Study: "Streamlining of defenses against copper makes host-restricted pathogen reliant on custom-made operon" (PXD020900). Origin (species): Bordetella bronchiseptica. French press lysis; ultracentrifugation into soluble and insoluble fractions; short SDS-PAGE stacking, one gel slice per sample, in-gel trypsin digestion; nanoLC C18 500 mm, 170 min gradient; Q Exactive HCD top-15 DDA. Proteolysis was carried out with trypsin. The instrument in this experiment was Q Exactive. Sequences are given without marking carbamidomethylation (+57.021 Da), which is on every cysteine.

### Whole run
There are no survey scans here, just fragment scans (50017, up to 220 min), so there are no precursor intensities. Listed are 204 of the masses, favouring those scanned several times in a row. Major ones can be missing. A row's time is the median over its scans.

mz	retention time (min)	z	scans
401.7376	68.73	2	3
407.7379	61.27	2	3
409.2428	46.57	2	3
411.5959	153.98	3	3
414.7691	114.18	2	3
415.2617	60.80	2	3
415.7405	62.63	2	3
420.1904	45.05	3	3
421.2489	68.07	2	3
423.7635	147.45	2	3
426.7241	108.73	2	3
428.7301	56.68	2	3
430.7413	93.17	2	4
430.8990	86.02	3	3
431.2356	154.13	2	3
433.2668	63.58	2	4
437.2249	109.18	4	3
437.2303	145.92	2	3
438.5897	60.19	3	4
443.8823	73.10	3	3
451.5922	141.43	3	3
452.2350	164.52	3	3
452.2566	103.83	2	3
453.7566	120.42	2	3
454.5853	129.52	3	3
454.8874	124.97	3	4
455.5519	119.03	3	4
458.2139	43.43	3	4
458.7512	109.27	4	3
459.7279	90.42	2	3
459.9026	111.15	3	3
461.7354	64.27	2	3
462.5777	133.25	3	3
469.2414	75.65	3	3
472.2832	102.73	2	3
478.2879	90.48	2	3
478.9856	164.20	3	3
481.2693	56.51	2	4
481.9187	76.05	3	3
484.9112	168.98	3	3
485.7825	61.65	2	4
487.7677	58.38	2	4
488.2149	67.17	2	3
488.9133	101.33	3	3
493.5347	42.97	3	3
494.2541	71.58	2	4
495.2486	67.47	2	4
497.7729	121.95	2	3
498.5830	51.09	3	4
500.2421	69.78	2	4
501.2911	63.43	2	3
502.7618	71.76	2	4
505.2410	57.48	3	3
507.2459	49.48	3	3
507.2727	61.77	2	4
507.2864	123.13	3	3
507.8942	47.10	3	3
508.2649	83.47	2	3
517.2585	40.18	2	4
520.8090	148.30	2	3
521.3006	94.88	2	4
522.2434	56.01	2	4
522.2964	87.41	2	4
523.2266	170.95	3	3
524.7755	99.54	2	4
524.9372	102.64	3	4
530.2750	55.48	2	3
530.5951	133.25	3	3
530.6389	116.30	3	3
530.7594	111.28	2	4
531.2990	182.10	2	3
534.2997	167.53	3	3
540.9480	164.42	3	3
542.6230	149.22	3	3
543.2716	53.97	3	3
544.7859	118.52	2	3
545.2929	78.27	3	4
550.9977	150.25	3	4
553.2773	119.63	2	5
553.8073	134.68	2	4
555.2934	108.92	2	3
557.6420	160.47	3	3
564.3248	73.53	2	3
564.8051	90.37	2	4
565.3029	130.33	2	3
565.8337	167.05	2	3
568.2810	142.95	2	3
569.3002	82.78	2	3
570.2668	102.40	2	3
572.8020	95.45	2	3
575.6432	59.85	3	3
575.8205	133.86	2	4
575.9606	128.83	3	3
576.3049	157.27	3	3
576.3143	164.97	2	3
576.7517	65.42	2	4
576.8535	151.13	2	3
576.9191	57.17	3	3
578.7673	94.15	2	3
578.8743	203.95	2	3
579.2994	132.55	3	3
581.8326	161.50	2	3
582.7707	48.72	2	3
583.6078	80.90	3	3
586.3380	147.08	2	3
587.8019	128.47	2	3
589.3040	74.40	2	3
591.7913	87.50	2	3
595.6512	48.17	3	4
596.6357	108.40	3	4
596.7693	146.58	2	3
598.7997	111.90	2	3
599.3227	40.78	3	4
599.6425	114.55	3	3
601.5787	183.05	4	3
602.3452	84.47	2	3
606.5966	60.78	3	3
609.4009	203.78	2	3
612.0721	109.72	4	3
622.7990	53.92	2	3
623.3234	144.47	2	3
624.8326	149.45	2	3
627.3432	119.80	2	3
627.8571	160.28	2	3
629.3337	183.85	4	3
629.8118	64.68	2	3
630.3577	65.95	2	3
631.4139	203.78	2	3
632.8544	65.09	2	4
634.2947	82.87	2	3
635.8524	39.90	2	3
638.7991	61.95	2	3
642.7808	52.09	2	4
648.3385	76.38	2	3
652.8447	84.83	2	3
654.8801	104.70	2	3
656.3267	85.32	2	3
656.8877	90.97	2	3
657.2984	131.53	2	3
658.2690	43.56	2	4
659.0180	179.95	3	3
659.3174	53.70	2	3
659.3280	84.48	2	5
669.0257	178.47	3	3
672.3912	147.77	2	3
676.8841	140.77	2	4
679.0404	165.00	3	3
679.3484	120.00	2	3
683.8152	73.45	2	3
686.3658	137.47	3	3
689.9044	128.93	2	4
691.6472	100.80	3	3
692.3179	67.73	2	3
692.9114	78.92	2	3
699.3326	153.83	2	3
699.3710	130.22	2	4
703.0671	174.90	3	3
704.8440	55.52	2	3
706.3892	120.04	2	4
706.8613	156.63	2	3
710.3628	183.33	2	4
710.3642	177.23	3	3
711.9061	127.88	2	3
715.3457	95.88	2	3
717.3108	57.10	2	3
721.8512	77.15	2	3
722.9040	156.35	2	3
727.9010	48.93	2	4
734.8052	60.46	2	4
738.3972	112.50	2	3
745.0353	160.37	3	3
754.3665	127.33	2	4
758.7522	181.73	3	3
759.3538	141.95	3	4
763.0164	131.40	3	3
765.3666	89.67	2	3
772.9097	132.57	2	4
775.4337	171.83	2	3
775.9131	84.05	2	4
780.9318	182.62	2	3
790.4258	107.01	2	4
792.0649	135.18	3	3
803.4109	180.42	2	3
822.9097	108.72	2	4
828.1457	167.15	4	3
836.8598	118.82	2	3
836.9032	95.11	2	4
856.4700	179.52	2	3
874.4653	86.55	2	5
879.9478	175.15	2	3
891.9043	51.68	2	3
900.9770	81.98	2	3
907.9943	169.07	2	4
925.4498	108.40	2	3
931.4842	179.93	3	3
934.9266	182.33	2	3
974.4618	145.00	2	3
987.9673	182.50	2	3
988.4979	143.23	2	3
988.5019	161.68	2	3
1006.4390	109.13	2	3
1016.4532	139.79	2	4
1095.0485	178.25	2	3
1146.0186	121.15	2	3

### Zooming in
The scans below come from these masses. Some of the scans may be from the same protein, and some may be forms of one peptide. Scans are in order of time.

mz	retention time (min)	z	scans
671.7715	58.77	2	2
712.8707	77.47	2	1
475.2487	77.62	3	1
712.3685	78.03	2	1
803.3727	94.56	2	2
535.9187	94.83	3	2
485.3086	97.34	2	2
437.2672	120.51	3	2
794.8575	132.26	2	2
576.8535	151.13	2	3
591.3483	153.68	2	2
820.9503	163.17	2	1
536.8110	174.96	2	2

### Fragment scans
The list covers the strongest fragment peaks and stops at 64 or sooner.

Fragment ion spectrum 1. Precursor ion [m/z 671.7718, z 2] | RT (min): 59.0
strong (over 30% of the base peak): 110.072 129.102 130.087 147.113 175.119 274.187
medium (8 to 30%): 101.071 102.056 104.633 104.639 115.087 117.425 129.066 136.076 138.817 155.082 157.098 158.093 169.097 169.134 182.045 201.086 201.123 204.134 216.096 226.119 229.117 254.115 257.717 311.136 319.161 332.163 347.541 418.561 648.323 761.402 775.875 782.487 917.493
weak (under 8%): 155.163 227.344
Rank 1: none found

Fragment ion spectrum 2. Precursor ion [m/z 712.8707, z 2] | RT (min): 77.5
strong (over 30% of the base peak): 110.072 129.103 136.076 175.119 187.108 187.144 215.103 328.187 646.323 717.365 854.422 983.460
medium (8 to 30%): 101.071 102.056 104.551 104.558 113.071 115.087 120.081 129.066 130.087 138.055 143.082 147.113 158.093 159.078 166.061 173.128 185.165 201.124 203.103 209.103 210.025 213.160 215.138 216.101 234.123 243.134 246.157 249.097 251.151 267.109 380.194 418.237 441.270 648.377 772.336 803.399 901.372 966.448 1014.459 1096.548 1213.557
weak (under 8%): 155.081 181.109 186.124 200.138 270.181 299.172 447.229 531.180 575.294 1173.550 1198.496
Rank 1: DVLIEHAAQQSGR selected as M+1
Conf.: 0.99
Annotation: y1 +R at 175.119 | y4 +QSG at 447.229 | y5 +Q at 575.294 | y6 +A at 646.323 | y7 +A at 717.365 | y8 +H at 854.422 | y9 +E at 983.460 | y10 +I at 1096.548 | b2 +DV at 215.103 | b3 +L at 328.187 | b4 +I at 441.270 | y1-NH3 at 158.093 | y9-NH3 at 966.448 | a2 at 187.108 | AA-CO internal at 115.087 | AA internal at 143.082 | HA-CO internal at 181.109 | VL-CO internal at 185.165 | HA internal at 209.103 | VL internal at 213.160 | IE-CO internal at 215.138 | IE internal at 243.134 | EH-H2O internal at 249.097 | EH internal at 267.109 | IEH internal at 380.194 | imm(Q) at 101.071 | imm(E) at 102.056 | imm(H) at 110.072

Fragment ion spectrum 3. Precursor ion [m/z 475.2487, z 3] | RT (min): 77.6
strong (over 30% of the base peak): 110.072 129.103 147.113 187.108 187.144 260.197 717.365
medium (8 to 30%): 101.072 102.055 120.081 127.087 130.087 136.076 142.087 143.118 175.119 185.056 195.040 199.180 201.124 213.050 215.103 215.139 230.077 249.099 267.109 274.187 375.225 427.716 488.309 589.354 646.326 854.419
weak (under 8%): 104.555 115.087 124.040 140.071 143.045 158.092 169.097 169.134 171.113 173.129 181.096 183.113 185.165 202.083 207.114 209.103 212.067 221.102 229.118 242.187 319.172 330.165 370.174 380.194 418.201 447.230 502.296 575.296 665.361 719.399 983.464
Rank 1: DVLIEHAAQQSGR
Conf.: 0.99
Annotation: y1 +R at 175.119 | y3 +SG at 319.172 | y4 +Q at 447.230 | y5 +Q at 575.296 | y6 +A at 646.326 | y7 +A at 717.365 | y8 +H at 854.419 | y8^2 at 427.716 | y9 +E at 983.464 | b2 +DV at 215.103 | y1-NH3 at 158.092 | a2 at 187.108 | IEH internal at 380.194 | imm(Q) at 101.072 | imm(E) at 102.055 | imm(H) at 110.072

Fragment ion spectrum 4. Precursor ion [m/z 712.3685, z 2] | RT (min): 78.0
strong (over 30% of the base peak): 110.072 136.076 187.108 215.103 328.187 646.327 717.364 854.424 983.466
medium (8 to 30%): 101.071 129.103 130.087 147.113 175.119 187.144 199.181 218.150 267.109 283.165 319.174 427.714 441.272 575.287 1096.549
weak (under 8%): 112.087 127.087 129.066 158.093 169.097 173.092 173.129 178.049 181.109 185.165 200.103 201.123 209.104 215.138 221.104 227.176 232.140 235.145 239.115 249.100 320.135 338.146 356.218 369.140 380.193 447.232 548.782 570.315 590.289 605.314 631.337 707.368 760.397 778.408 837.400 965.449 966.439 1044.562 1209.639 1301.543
Same neutral mass as scan 3, in a different charge state and at about the same time. The peaks in common include that scan's y3, y4, y5, y6, y7, y8, y8^2 and y9.
Rank 1: DVLIEHAAQQSGR
Conf.: 0.99
Annotation: y1 +R at 175.119 | y2 +G at 232.140 | y3 +S at 319.174 | y4 +Q at 447.232 | y5 +Q at 575.287 | y6 +A at 646.327 | y7 +A at 717.364 | y8 +H at 854.424 | y8^2 at 427.714 | y9 +E at 983.466 | y10 +I at 1096.549 | y10^2 at 548.782 | y11 +L at 1209.639 | y11^2 at 605.314 | b2 +DV at 215.103 | b3 +L at 328.187 | b4 +I at 441.272 | b5 +E at 570.315 | b6 +H at 707.368 | b7 +A at 778.408 | y1-NH3 at 158.093 | y8-NH3 at 837.400 | y9-H2O at 965.449 | y9-NH3 at 966.439 | b7-H2O at 760.397 | a2 at 187.108 | HA-CO internal at 181.109 | LI-CO internal at 199.181 | AQ internal at 200.103 | HA internal at 209.104 | LI internal at 227.176 | EH-CO internal at 239.115 | EH-H2O internal at 249.100 | EH internal at 267.109 | EHA-H2O internal at 320.135 | EHA internal at 338.146 | LIE internal at 356.218 | IEH internal at 380.193 | imm(Q) at 101.071 | imm(H) at 110.072 | imm(R-NH3) at 112.087

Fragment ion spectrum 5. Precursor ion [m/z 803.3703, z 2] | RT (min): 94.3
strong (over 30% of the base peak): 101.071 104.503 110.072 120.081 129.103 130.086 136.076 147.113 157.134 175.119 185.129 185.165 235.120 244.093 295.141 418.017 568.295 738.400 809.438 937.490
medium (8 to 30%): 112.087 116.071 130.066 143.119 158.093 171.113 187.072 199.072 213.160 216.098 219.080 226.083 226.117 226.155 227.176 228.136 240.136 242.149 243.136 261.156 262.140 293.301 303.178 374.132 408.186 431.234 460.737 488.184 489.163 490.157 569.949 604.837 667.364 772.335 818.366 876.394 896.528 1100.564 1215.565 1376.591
Rank 1: QDFDYQAAVHQGAR
Conf.: 0.99
Annotation: y1 +R at 175.119 | y3 +GA at 303.178 | y4 +Q at 431.234 | y5 +H at 568.295 | y6 +V at 667.364 | y7 +A at 738.400 | y8 +A at 809.438 | y9 +Q at 937.490 | y10 +Y at 1100.564 | b2 +QD at 244.093 | y1-NH3 at 158.093 | y9-NH3^2 at 460.737 | b2-H2O at 226.083 | b3-NH3 at 374.132 | b4-NH3 at 489.163 | a1 at 101.071 | a2 at 216.098 | AV-CO internal at 143.119 | AV internal at 171.113 | AAV internal at 242.149 | imm(H) at 110.072 | imm(R-NH3) at 112.087 | imm(F) at 120.081 | imm(Y) at 136.076

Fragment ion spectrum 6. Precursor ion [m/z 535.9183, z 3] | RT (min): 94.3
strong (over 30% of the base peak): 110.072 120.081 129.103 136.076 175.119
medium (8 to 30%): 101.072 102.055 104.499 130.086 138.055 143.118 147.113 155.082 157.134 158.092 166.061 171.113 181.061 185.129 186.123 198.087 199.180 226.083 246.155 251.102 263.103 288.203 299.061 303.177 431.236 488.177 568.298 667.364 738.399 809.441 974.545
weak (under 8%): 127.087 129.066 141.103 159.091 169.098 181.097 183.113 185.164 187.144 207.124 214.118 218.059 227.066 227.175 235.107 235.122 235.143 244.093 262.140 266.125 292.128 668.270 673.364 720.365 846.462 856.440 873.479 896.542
Same neutral mass as scan 5, at another charge and at about the same time. Recurring here: that scan's b2, y1, y3, y4, y5, y6, y7 and y8.
Rank 1: QDFDYQAAVHQGAR
Conf.: 0.99
Annotation: y1 +R at 175.119 | y2 +A at 246.155 | y3 +G at 303.177 | y4 +Q at 431.236 | y5 +H at 568.298 | y6 +V at 667.364 | y7 +A at 738.399 | y8 +A at 809.441 | b2 +QD at 244.093 | y1-NH3 at 158.092 | b2-H2O at 226.083 | b2-NH3 at 227.066 | b4-H2O at 488.177 | a1 at 101.072 | GA internal at 129.066 | AV-CO internal at 143.118 | AV internal at 171.113 | DF-CO internal at 235.107 | DF internal at 263.103 | HQ internal at 266.125 | YQ internal at 292.128 | imm(H) at 110.072 | imm(F) at 120.081 | imm(Y) at 136.076

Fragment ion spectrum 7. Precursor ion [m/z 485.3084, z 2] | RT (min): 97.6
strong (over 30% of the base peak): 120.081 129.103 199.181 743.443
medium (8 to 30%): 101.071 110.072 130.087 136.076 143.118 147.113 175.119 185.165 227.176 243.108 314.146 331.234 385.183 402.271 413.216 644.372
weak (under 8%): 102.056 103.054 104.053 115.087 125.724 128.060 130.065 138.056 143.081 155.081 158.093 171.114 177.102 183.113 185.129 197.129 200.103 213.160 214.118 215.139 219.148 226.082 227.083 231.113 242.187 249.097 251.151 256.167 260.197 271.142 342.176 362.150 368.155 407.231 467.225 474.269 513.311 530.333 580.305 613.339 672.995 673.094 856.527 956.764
Rank 1: LIVNQAALK
Conf.: 0.99
Annotation: y1 +K at 147.113 | y2 +L at 260.197 | y3 +A at 331.234 | y4 +A at 402.271 | y5 +Q at 530.333 | y6 +N at 644.372 | y7 +V at 743.443 | y8 +I at 856.527 | b2 +LI at 227.176 | y1-H2O at 129.103 | y1-NH3 at 130.087 | y2-H2O at 242.187 | a2 at 199.181 | AA-CO internal at 115.087 | AA internal at 143.081 | AL internal at 185.129 | IV-CO internal at 185.165 | QA internal at 200.103 | IV internal at 213.160 | VN internal at 214.118 | NQ internal at 243.108 | AAL internal at 256.167 | QAA internal at 271.142 | NQA internal at 314.146 | VNQ internal at 342.176 | NQAA internal at 385.183 | VNQA internal at 413.216 | imm(Q) at 101.071

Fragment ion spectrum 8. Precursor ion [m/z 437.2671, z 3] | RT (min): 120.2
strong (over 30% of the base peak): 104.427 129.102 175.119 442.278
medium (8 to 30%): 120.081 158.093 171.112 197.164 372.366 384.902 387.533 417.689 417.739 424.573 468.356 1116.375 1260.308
Rank 1: KLILPTSDPGLR
Conf.: 0.90
Annotation: y1 +R at 175.119 | y4 +PGL at 442.278 | b4 at 468.356 | y1-NH3 at 158.093 | GL internal at 171.112

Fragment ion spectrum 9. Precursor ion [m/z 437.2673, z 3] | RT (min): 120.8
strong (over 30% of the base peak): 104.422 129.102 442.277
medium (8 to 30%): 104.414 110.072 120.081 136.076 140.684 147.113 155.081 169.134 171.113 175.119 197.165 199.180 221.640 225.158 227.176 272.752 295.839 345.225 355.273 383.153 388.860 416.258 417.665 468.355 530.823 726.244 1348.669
Same precursor as scan 8. Recurring here: scan 8's b4, y1 and y4.
Rank 1: KLILPTSDPGLR
Conf.: 0.90
Annotation: y1 +R at 175.119 | y3 +GL at 345.225 | y4 +P at 442.277 | y4^2 at 221.640 | b3 +KLI at 355.273 | b4 +L at 468.355 | b2-NH3 at 225.158 | b3-H2O^2 at 169.134

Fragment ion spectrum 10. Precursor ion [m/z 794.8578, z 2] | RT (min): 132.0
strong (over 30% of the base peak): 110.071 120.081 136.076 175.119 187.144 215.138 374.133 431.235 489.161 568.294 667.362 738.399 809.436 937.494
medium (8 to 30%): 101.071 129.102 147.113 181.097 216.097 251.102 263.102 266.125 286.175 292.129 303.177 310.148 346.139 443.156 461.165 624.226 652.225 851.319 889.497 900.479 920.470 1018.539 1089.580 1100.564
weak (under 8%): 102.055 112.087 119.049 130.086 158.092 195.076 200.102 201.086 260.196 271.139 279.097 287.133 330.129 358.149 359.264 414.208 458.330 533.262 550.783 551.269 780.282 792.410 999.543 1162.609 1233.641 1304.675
Relative to scan 5, the neutral mass is about 17.03 Da lighter. Recurring here: scan 5's y3, y4, y5, y6, y7, y8, y9 and y10.
Rank 1: [-17.0265]-QDFDYQAAVHQGAR
Conf.: 0.99
Annotation: y1 +R at 175.119 | y3 +GA at 303.177 | y4 +Q at 431.235 | y5 +H at 568.294 | y6 +V at 667.362 | y7 +A at 738.399 | y8 +A at 809.436 | y9 +Q at 937.494 | y10 +Y at 1100.564 | y10^2 at 550.783 | b3 +[-17.0265]-QDF at 374.133 | b4 +D at 489.161 | b5 +Y at 652.225 | b6 +Q at 780.282 | b7 +A at 851.319 | y1-NH3 at 158.092 | y4-NH3 at 414.208 | y5-NH3 at 551.269 | y8-NH3 at 792.410 | y9-NH3 at 920.470 | a3 at 346.139 | a4 at 461.165 | a5 at 624.226 | QA internal at 200.102 | DY-CO internal at 251.102 | DF internal at 263.102 | HQ internal at 266.125 | QAA internal at 271.139 | DY internal at 279.097 | YQ internal at 292.129 | imm(Q) at 101.071 | imm(H) at 110.071 | imm(R-NH3) at 112.087 | imm(F) at 120.081 | imm(Y) at 136.076
Probably mixed in: TLASQAEGSTADVVLK, charge 2, m/z 795.42; its peaks: y1 at 147.113 | b2 at 215.138 | y2 at 260.196 | b3 at 286.175 | y3 at 359.264 | y4 at 458.330 | y9 at 889.497 | y10 at 1018.539 | y11 at 1089.580 | y13 at 1304.675

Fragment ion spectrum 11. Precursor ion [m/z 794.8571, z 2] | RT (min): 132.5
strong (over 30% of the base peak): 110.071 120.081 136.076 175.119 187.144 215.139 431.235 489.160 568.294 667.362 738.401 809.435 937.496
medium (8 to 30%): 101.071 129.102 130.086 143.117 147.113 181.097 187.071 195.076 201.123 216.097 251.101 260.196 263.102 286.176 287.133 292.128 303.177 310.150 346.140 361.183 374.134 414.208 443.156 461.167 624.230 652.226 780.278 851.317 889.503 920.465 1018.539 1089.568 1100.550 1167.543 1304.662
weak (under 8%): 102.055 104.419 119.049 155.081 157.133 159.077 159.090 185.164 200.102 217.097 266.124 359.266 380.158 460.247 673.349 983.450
Same precursor as scan 10. Shared peaks include scan 10's y3, y4, y5, y6, y7, y8, y9 and y10.
Rank 1: [-17.0265]-QDFDYQAAVHQGAR
Conf.: 0.99
Annotation: y1 +R at 175.119 | y3 +GA at 303.177 | y4 +Q at 431.235 | y5 +H at 568.294 | y6 +V at 667.362 | y7 +A at 738.401 | y8 +A at 809.435 | y9 +Q at 937.496 | y10 +Y at 1100.550 | b3 +[-17.0265]-QDF at 374.134 | b4 +D at 489.160 | b5 +Y at 652.226 | b6 +Q at 780.278 | b7 +A at 851.317 | y4-NH3 at 414.208 | y9-NH3 at 920.465 | a3 at 346.140 | a4 at 461.167 | a5 at 624.230 | QA internal at 200.102 | DF internal at 263.102 | HQ internal at 266.124 | YQ internal at 292.128 | imm(Q) at 101.071 | imm(H) at 110.071 | imm(F) at 120.081 | imm(Y) at 136.076
Probably mixed in: TLASQAEGSTADVVLK, charge 2, m/z 795.42; its peaks: y1 at 147.113 | b2 at 215.139 | y2 at 260.196 | b3 at 286.176 | y3 at 359.266 | y9 at 889.503 | y10 at 1018.539 | y13 at 1304.662

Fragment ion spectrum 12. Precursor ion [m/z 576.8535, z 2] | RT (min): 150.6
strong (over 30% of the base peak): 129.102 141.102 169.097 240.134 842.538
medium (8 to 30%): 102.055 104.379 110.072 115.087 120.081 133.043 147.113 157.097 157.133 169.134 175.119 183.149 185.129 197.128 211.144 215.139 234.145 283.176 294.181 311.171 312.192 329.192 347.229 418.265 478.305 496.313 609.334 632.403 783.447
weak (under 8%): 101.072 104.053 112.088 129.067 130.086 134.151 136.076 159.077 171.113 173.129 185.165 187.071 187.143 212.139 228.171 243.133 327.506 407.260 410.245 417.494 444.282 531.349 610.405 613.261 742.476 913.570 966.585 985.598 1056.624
Rank 1: PAAAPLTLALSK
Conf.: 0.99
Annotation: y1 +K at 147.113 | y2 +S at 234.145 | y3 +L at 347.229 | y4 +A at 418.265 | y5 +L at 531.349 | y6 +T at 632.403 | y8 +PL at 842.538 | y9 +A at 913.570 | b2 +PA at 169.097 | b3 +A at 240.134 | b4 +A at 311.171 | y1-H2O at 129.102 | y1-NH3 at 130.086 | a2 at 141.102 | a3 at 212.139 | a4 at 283.176 | LA-CO internal at 157.133 | PL-CO internal at 183.149 | LA internal at 185.129 | LT-CO internal at 187.143 | LT-H2O internal at 197.128 | PL internal at 211.144 | LT internal at 215.139 | PLT-H2O internal at 294.181 | PLT internal at 312.192 | PLTLA internal at 496.313

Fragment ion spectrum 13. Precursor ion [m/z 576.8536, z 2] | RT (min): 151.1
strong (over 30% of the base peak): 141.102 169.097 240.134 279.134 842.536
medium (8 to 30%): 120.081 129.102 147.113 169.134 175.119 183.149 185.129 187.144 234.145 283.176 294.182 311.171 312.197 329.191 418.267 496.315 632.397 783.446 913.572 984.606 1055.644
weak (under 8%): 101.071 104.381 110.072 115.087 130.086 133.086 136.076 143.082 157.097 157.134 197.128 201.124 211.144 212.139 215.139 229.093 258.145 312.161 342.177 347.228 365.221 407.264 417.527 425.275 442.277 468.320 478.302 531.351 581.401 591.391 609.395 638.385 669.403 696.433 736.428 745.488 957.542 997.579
Same precursor as scan 12. Recurring here: scan 12's y1, y2, y3, y4, y5, y6, y8 and y9.
Rank 1: PAAAPLTLALSK
Conf.: 0.99
Annotation: y1 +K at 147.113 | y2 +S at 234.145 | y3 +L at 347.228 | y4 +A at 418.267 | y5 +L at 531.351 | y6 +T at 632.397 | y7 +L at 745.488 | y8 +P at 842.536 | y9 +A at 913.572 | y10 +A at 984.606 | y11 +A at 1055.644 | b2 +PA at 169.097 | b3 +A at 240.134 | b4 +A at 311.171 | y1-H2O at 129.102 | y1-NH3 at 130.086 | a2 at 141.102 | a3 at 212.139 | a4 at 283.176 | AA-CO internal at 115.087 | AA internal at 143.082 | LA-CO internal at 157.134 | PL-CO internal at 183.149 | LA internal at 185.129 | LT-CO internal at 187.144 | LT-H2O internal at 197.128 | LS internal at 201.124 | PL internal at 211.144 | LT internal at 215.139 | PLTL internal at 425.275 | PLTLA internal at 496.315 | PLTLAL internal at 609.395

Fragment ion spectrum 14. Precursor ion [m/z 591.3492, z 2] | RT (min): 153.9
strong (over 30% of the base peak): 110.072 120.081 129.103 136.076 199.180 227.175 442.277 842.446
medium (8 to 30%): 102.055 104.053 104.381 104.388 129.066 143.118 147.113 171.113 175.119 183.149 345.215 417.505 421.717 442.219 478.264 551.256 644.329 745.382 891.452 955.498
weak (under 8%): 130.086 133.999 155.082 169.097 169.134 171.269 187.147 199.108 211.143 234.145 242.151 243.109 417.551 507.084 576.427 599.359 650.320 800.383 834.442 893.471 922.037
Compared with scan 9, the neutral mass is about 128.10 Da lighter. The peaks in common include scan 9's y1 and y4. Moved by the same mass: scan 9's b3 to 227.175 (b2 here).
Rank 1: LILPTSDPGLR
Conf.: 0.99
Annotation: y1 +R at 175.119 | y4 +PGL at 442.277 | y6 +SD at 644.329 | y7 +T at 745.382 | y8^2 +P at 421.717 | y9^2 +L at 478.264 | b2 +LI at 227.175 | a2 at 199.180 | GL-CO internal at 143.118 | PG internal at 155.082 | GL internal at 171.113 | LP-CO internal at 183.149 | PT internal at 199.108 | LP internal at 211.143

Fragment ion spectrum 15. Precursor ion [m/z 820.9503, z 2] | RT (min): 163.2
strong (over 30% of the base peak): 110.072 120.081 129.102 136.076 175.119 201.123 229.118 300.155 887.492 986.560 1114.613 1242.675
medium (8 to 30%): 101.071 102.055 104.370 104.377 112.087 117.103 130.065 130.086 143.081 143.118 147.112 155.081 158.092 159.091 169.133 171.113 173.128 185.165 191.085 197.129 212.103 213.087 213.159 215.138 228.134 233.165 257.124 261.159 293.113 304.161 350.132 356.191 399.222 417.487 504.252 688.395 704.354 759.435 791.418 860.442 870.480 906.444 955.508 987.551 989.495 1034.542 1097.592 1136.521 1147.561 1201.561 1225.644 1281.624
Rank 1: DIAVQQVQAGTIIER
Conf.: 0.99
Annotation: y1 +R at 175.119 | y2 +E at 304.161 | y6 at 688.395 | y7 +A at 759.435 | y8 +Q at 887.492 | y9 +V at 986.560 | y10 +Q at 1114.613 | y11 +Q at 1242.675 | b2 +DI at 229.118 | b3 +A at 300.155 | b4 +V at 399.222 | y1-NH3 at 158.092 | y10-NH3 at 1097.592 | y11-NH3 at 1225.644 | a2 at 201.123 | AV-CO internal at 143.118 | AV internal at 171.113 | TI-H2O internal at 197.129 | TI internal at 215.138 | VQ internal at 228.134 | QQ internal at 257.124 | VQQ internal at 356.191 | imm(Q) at 101.071 | imm(E) at 102.055 | imm(R-NH3) at 112.087

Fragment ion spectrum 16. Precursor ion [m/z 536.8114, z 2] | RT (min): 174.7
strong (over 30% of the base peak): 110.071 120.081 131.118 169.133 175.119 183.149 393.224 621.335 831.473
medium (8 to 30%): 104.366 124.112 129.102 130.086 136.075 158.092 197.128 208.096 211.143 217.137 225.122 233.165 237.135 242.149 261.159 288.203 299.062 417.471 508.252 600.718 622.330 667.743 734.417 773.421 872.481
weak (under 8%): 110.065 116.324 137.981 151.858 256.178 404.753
Rank 1: LQPLIDAFR
Conf.: 0.99
Annotation: y1 +R at 175.119 | y3 +AF at 393.224 | y4 +D at 508.252 | y5 +I at 621.335 | y6 +L at 734.417 | y7 +P at 831.473 | b2 +LQ at 242.149 | y1-NH3 at 158.092 | b2-NH3 at 225.122 | imm(F) at 120.081

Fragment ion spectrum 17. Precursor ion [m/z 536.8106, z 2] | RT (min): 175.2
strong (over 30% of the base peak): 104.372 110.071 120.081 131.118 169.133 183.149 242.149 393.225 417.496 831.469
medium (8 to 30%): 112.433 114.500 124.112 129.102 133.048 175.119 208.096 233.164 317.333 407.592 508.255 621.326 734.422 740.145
The same precursor as scan 16. Shared peaks include scan 16's b2, y1, y3, y4, y5, y6 and y7.
Rank 1: LQPLIDAFR
Conf.: 0.99
Annotation: y1 +R at 175.119 | y3 +AF at 393.225 | y4 +D at 508.255 | y5 +I at 621.326 | y6 +L at 734.422 | y7 +P at 831.469 | b2 +LQ at 242.149 | imm(F) at 120.081

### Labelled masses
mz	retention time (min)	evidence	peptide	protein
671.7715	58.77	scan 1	unknown	-
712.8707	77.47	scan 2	DVLIEHAAQQSGR selected as M+1	hisG
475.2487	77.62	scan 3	DVLIEHAAQQSGR	hisG
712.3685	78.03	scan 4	DVLIEHAAQQSGR	hisG
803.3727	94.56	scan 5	QDFDYQAAVHQGAR	hisG
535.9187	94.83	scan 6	QDFDYQAAVHQGAR	hisG
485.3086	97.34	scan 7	LIVNQAALK	hisG
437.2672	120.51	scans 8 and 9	KLILPTSDPGLR	hisG
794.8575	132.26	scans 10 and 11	[-17.0265]-QDFDYQAAVHQGAR	hisG
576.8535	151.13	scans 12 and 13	PAAAPLTLALSK	hisG
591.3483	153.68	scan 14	LILPTSDPGLR	hisG
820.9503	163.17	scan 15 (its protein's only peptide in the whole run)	DIAVQQVQAGTIIER	Cyclic nucleotide-binding domain protein (A0ABR4RG29) (rests on one peptide)
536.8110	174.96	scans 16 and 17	LQPLIDAFR	hisG

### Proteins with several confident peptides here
- Scans 2, 3, 4, 5, 6, 7, 8, 9, 10, 11, 12, 13, 14, 16 and 17: 7 peptides of ATP phosphoribosyltransferase (hisG, Q7WDY5). These scans cover residues 3-14, 41-52, 78-90, 110-123, 194-202 and 208-216 of its 223 residues.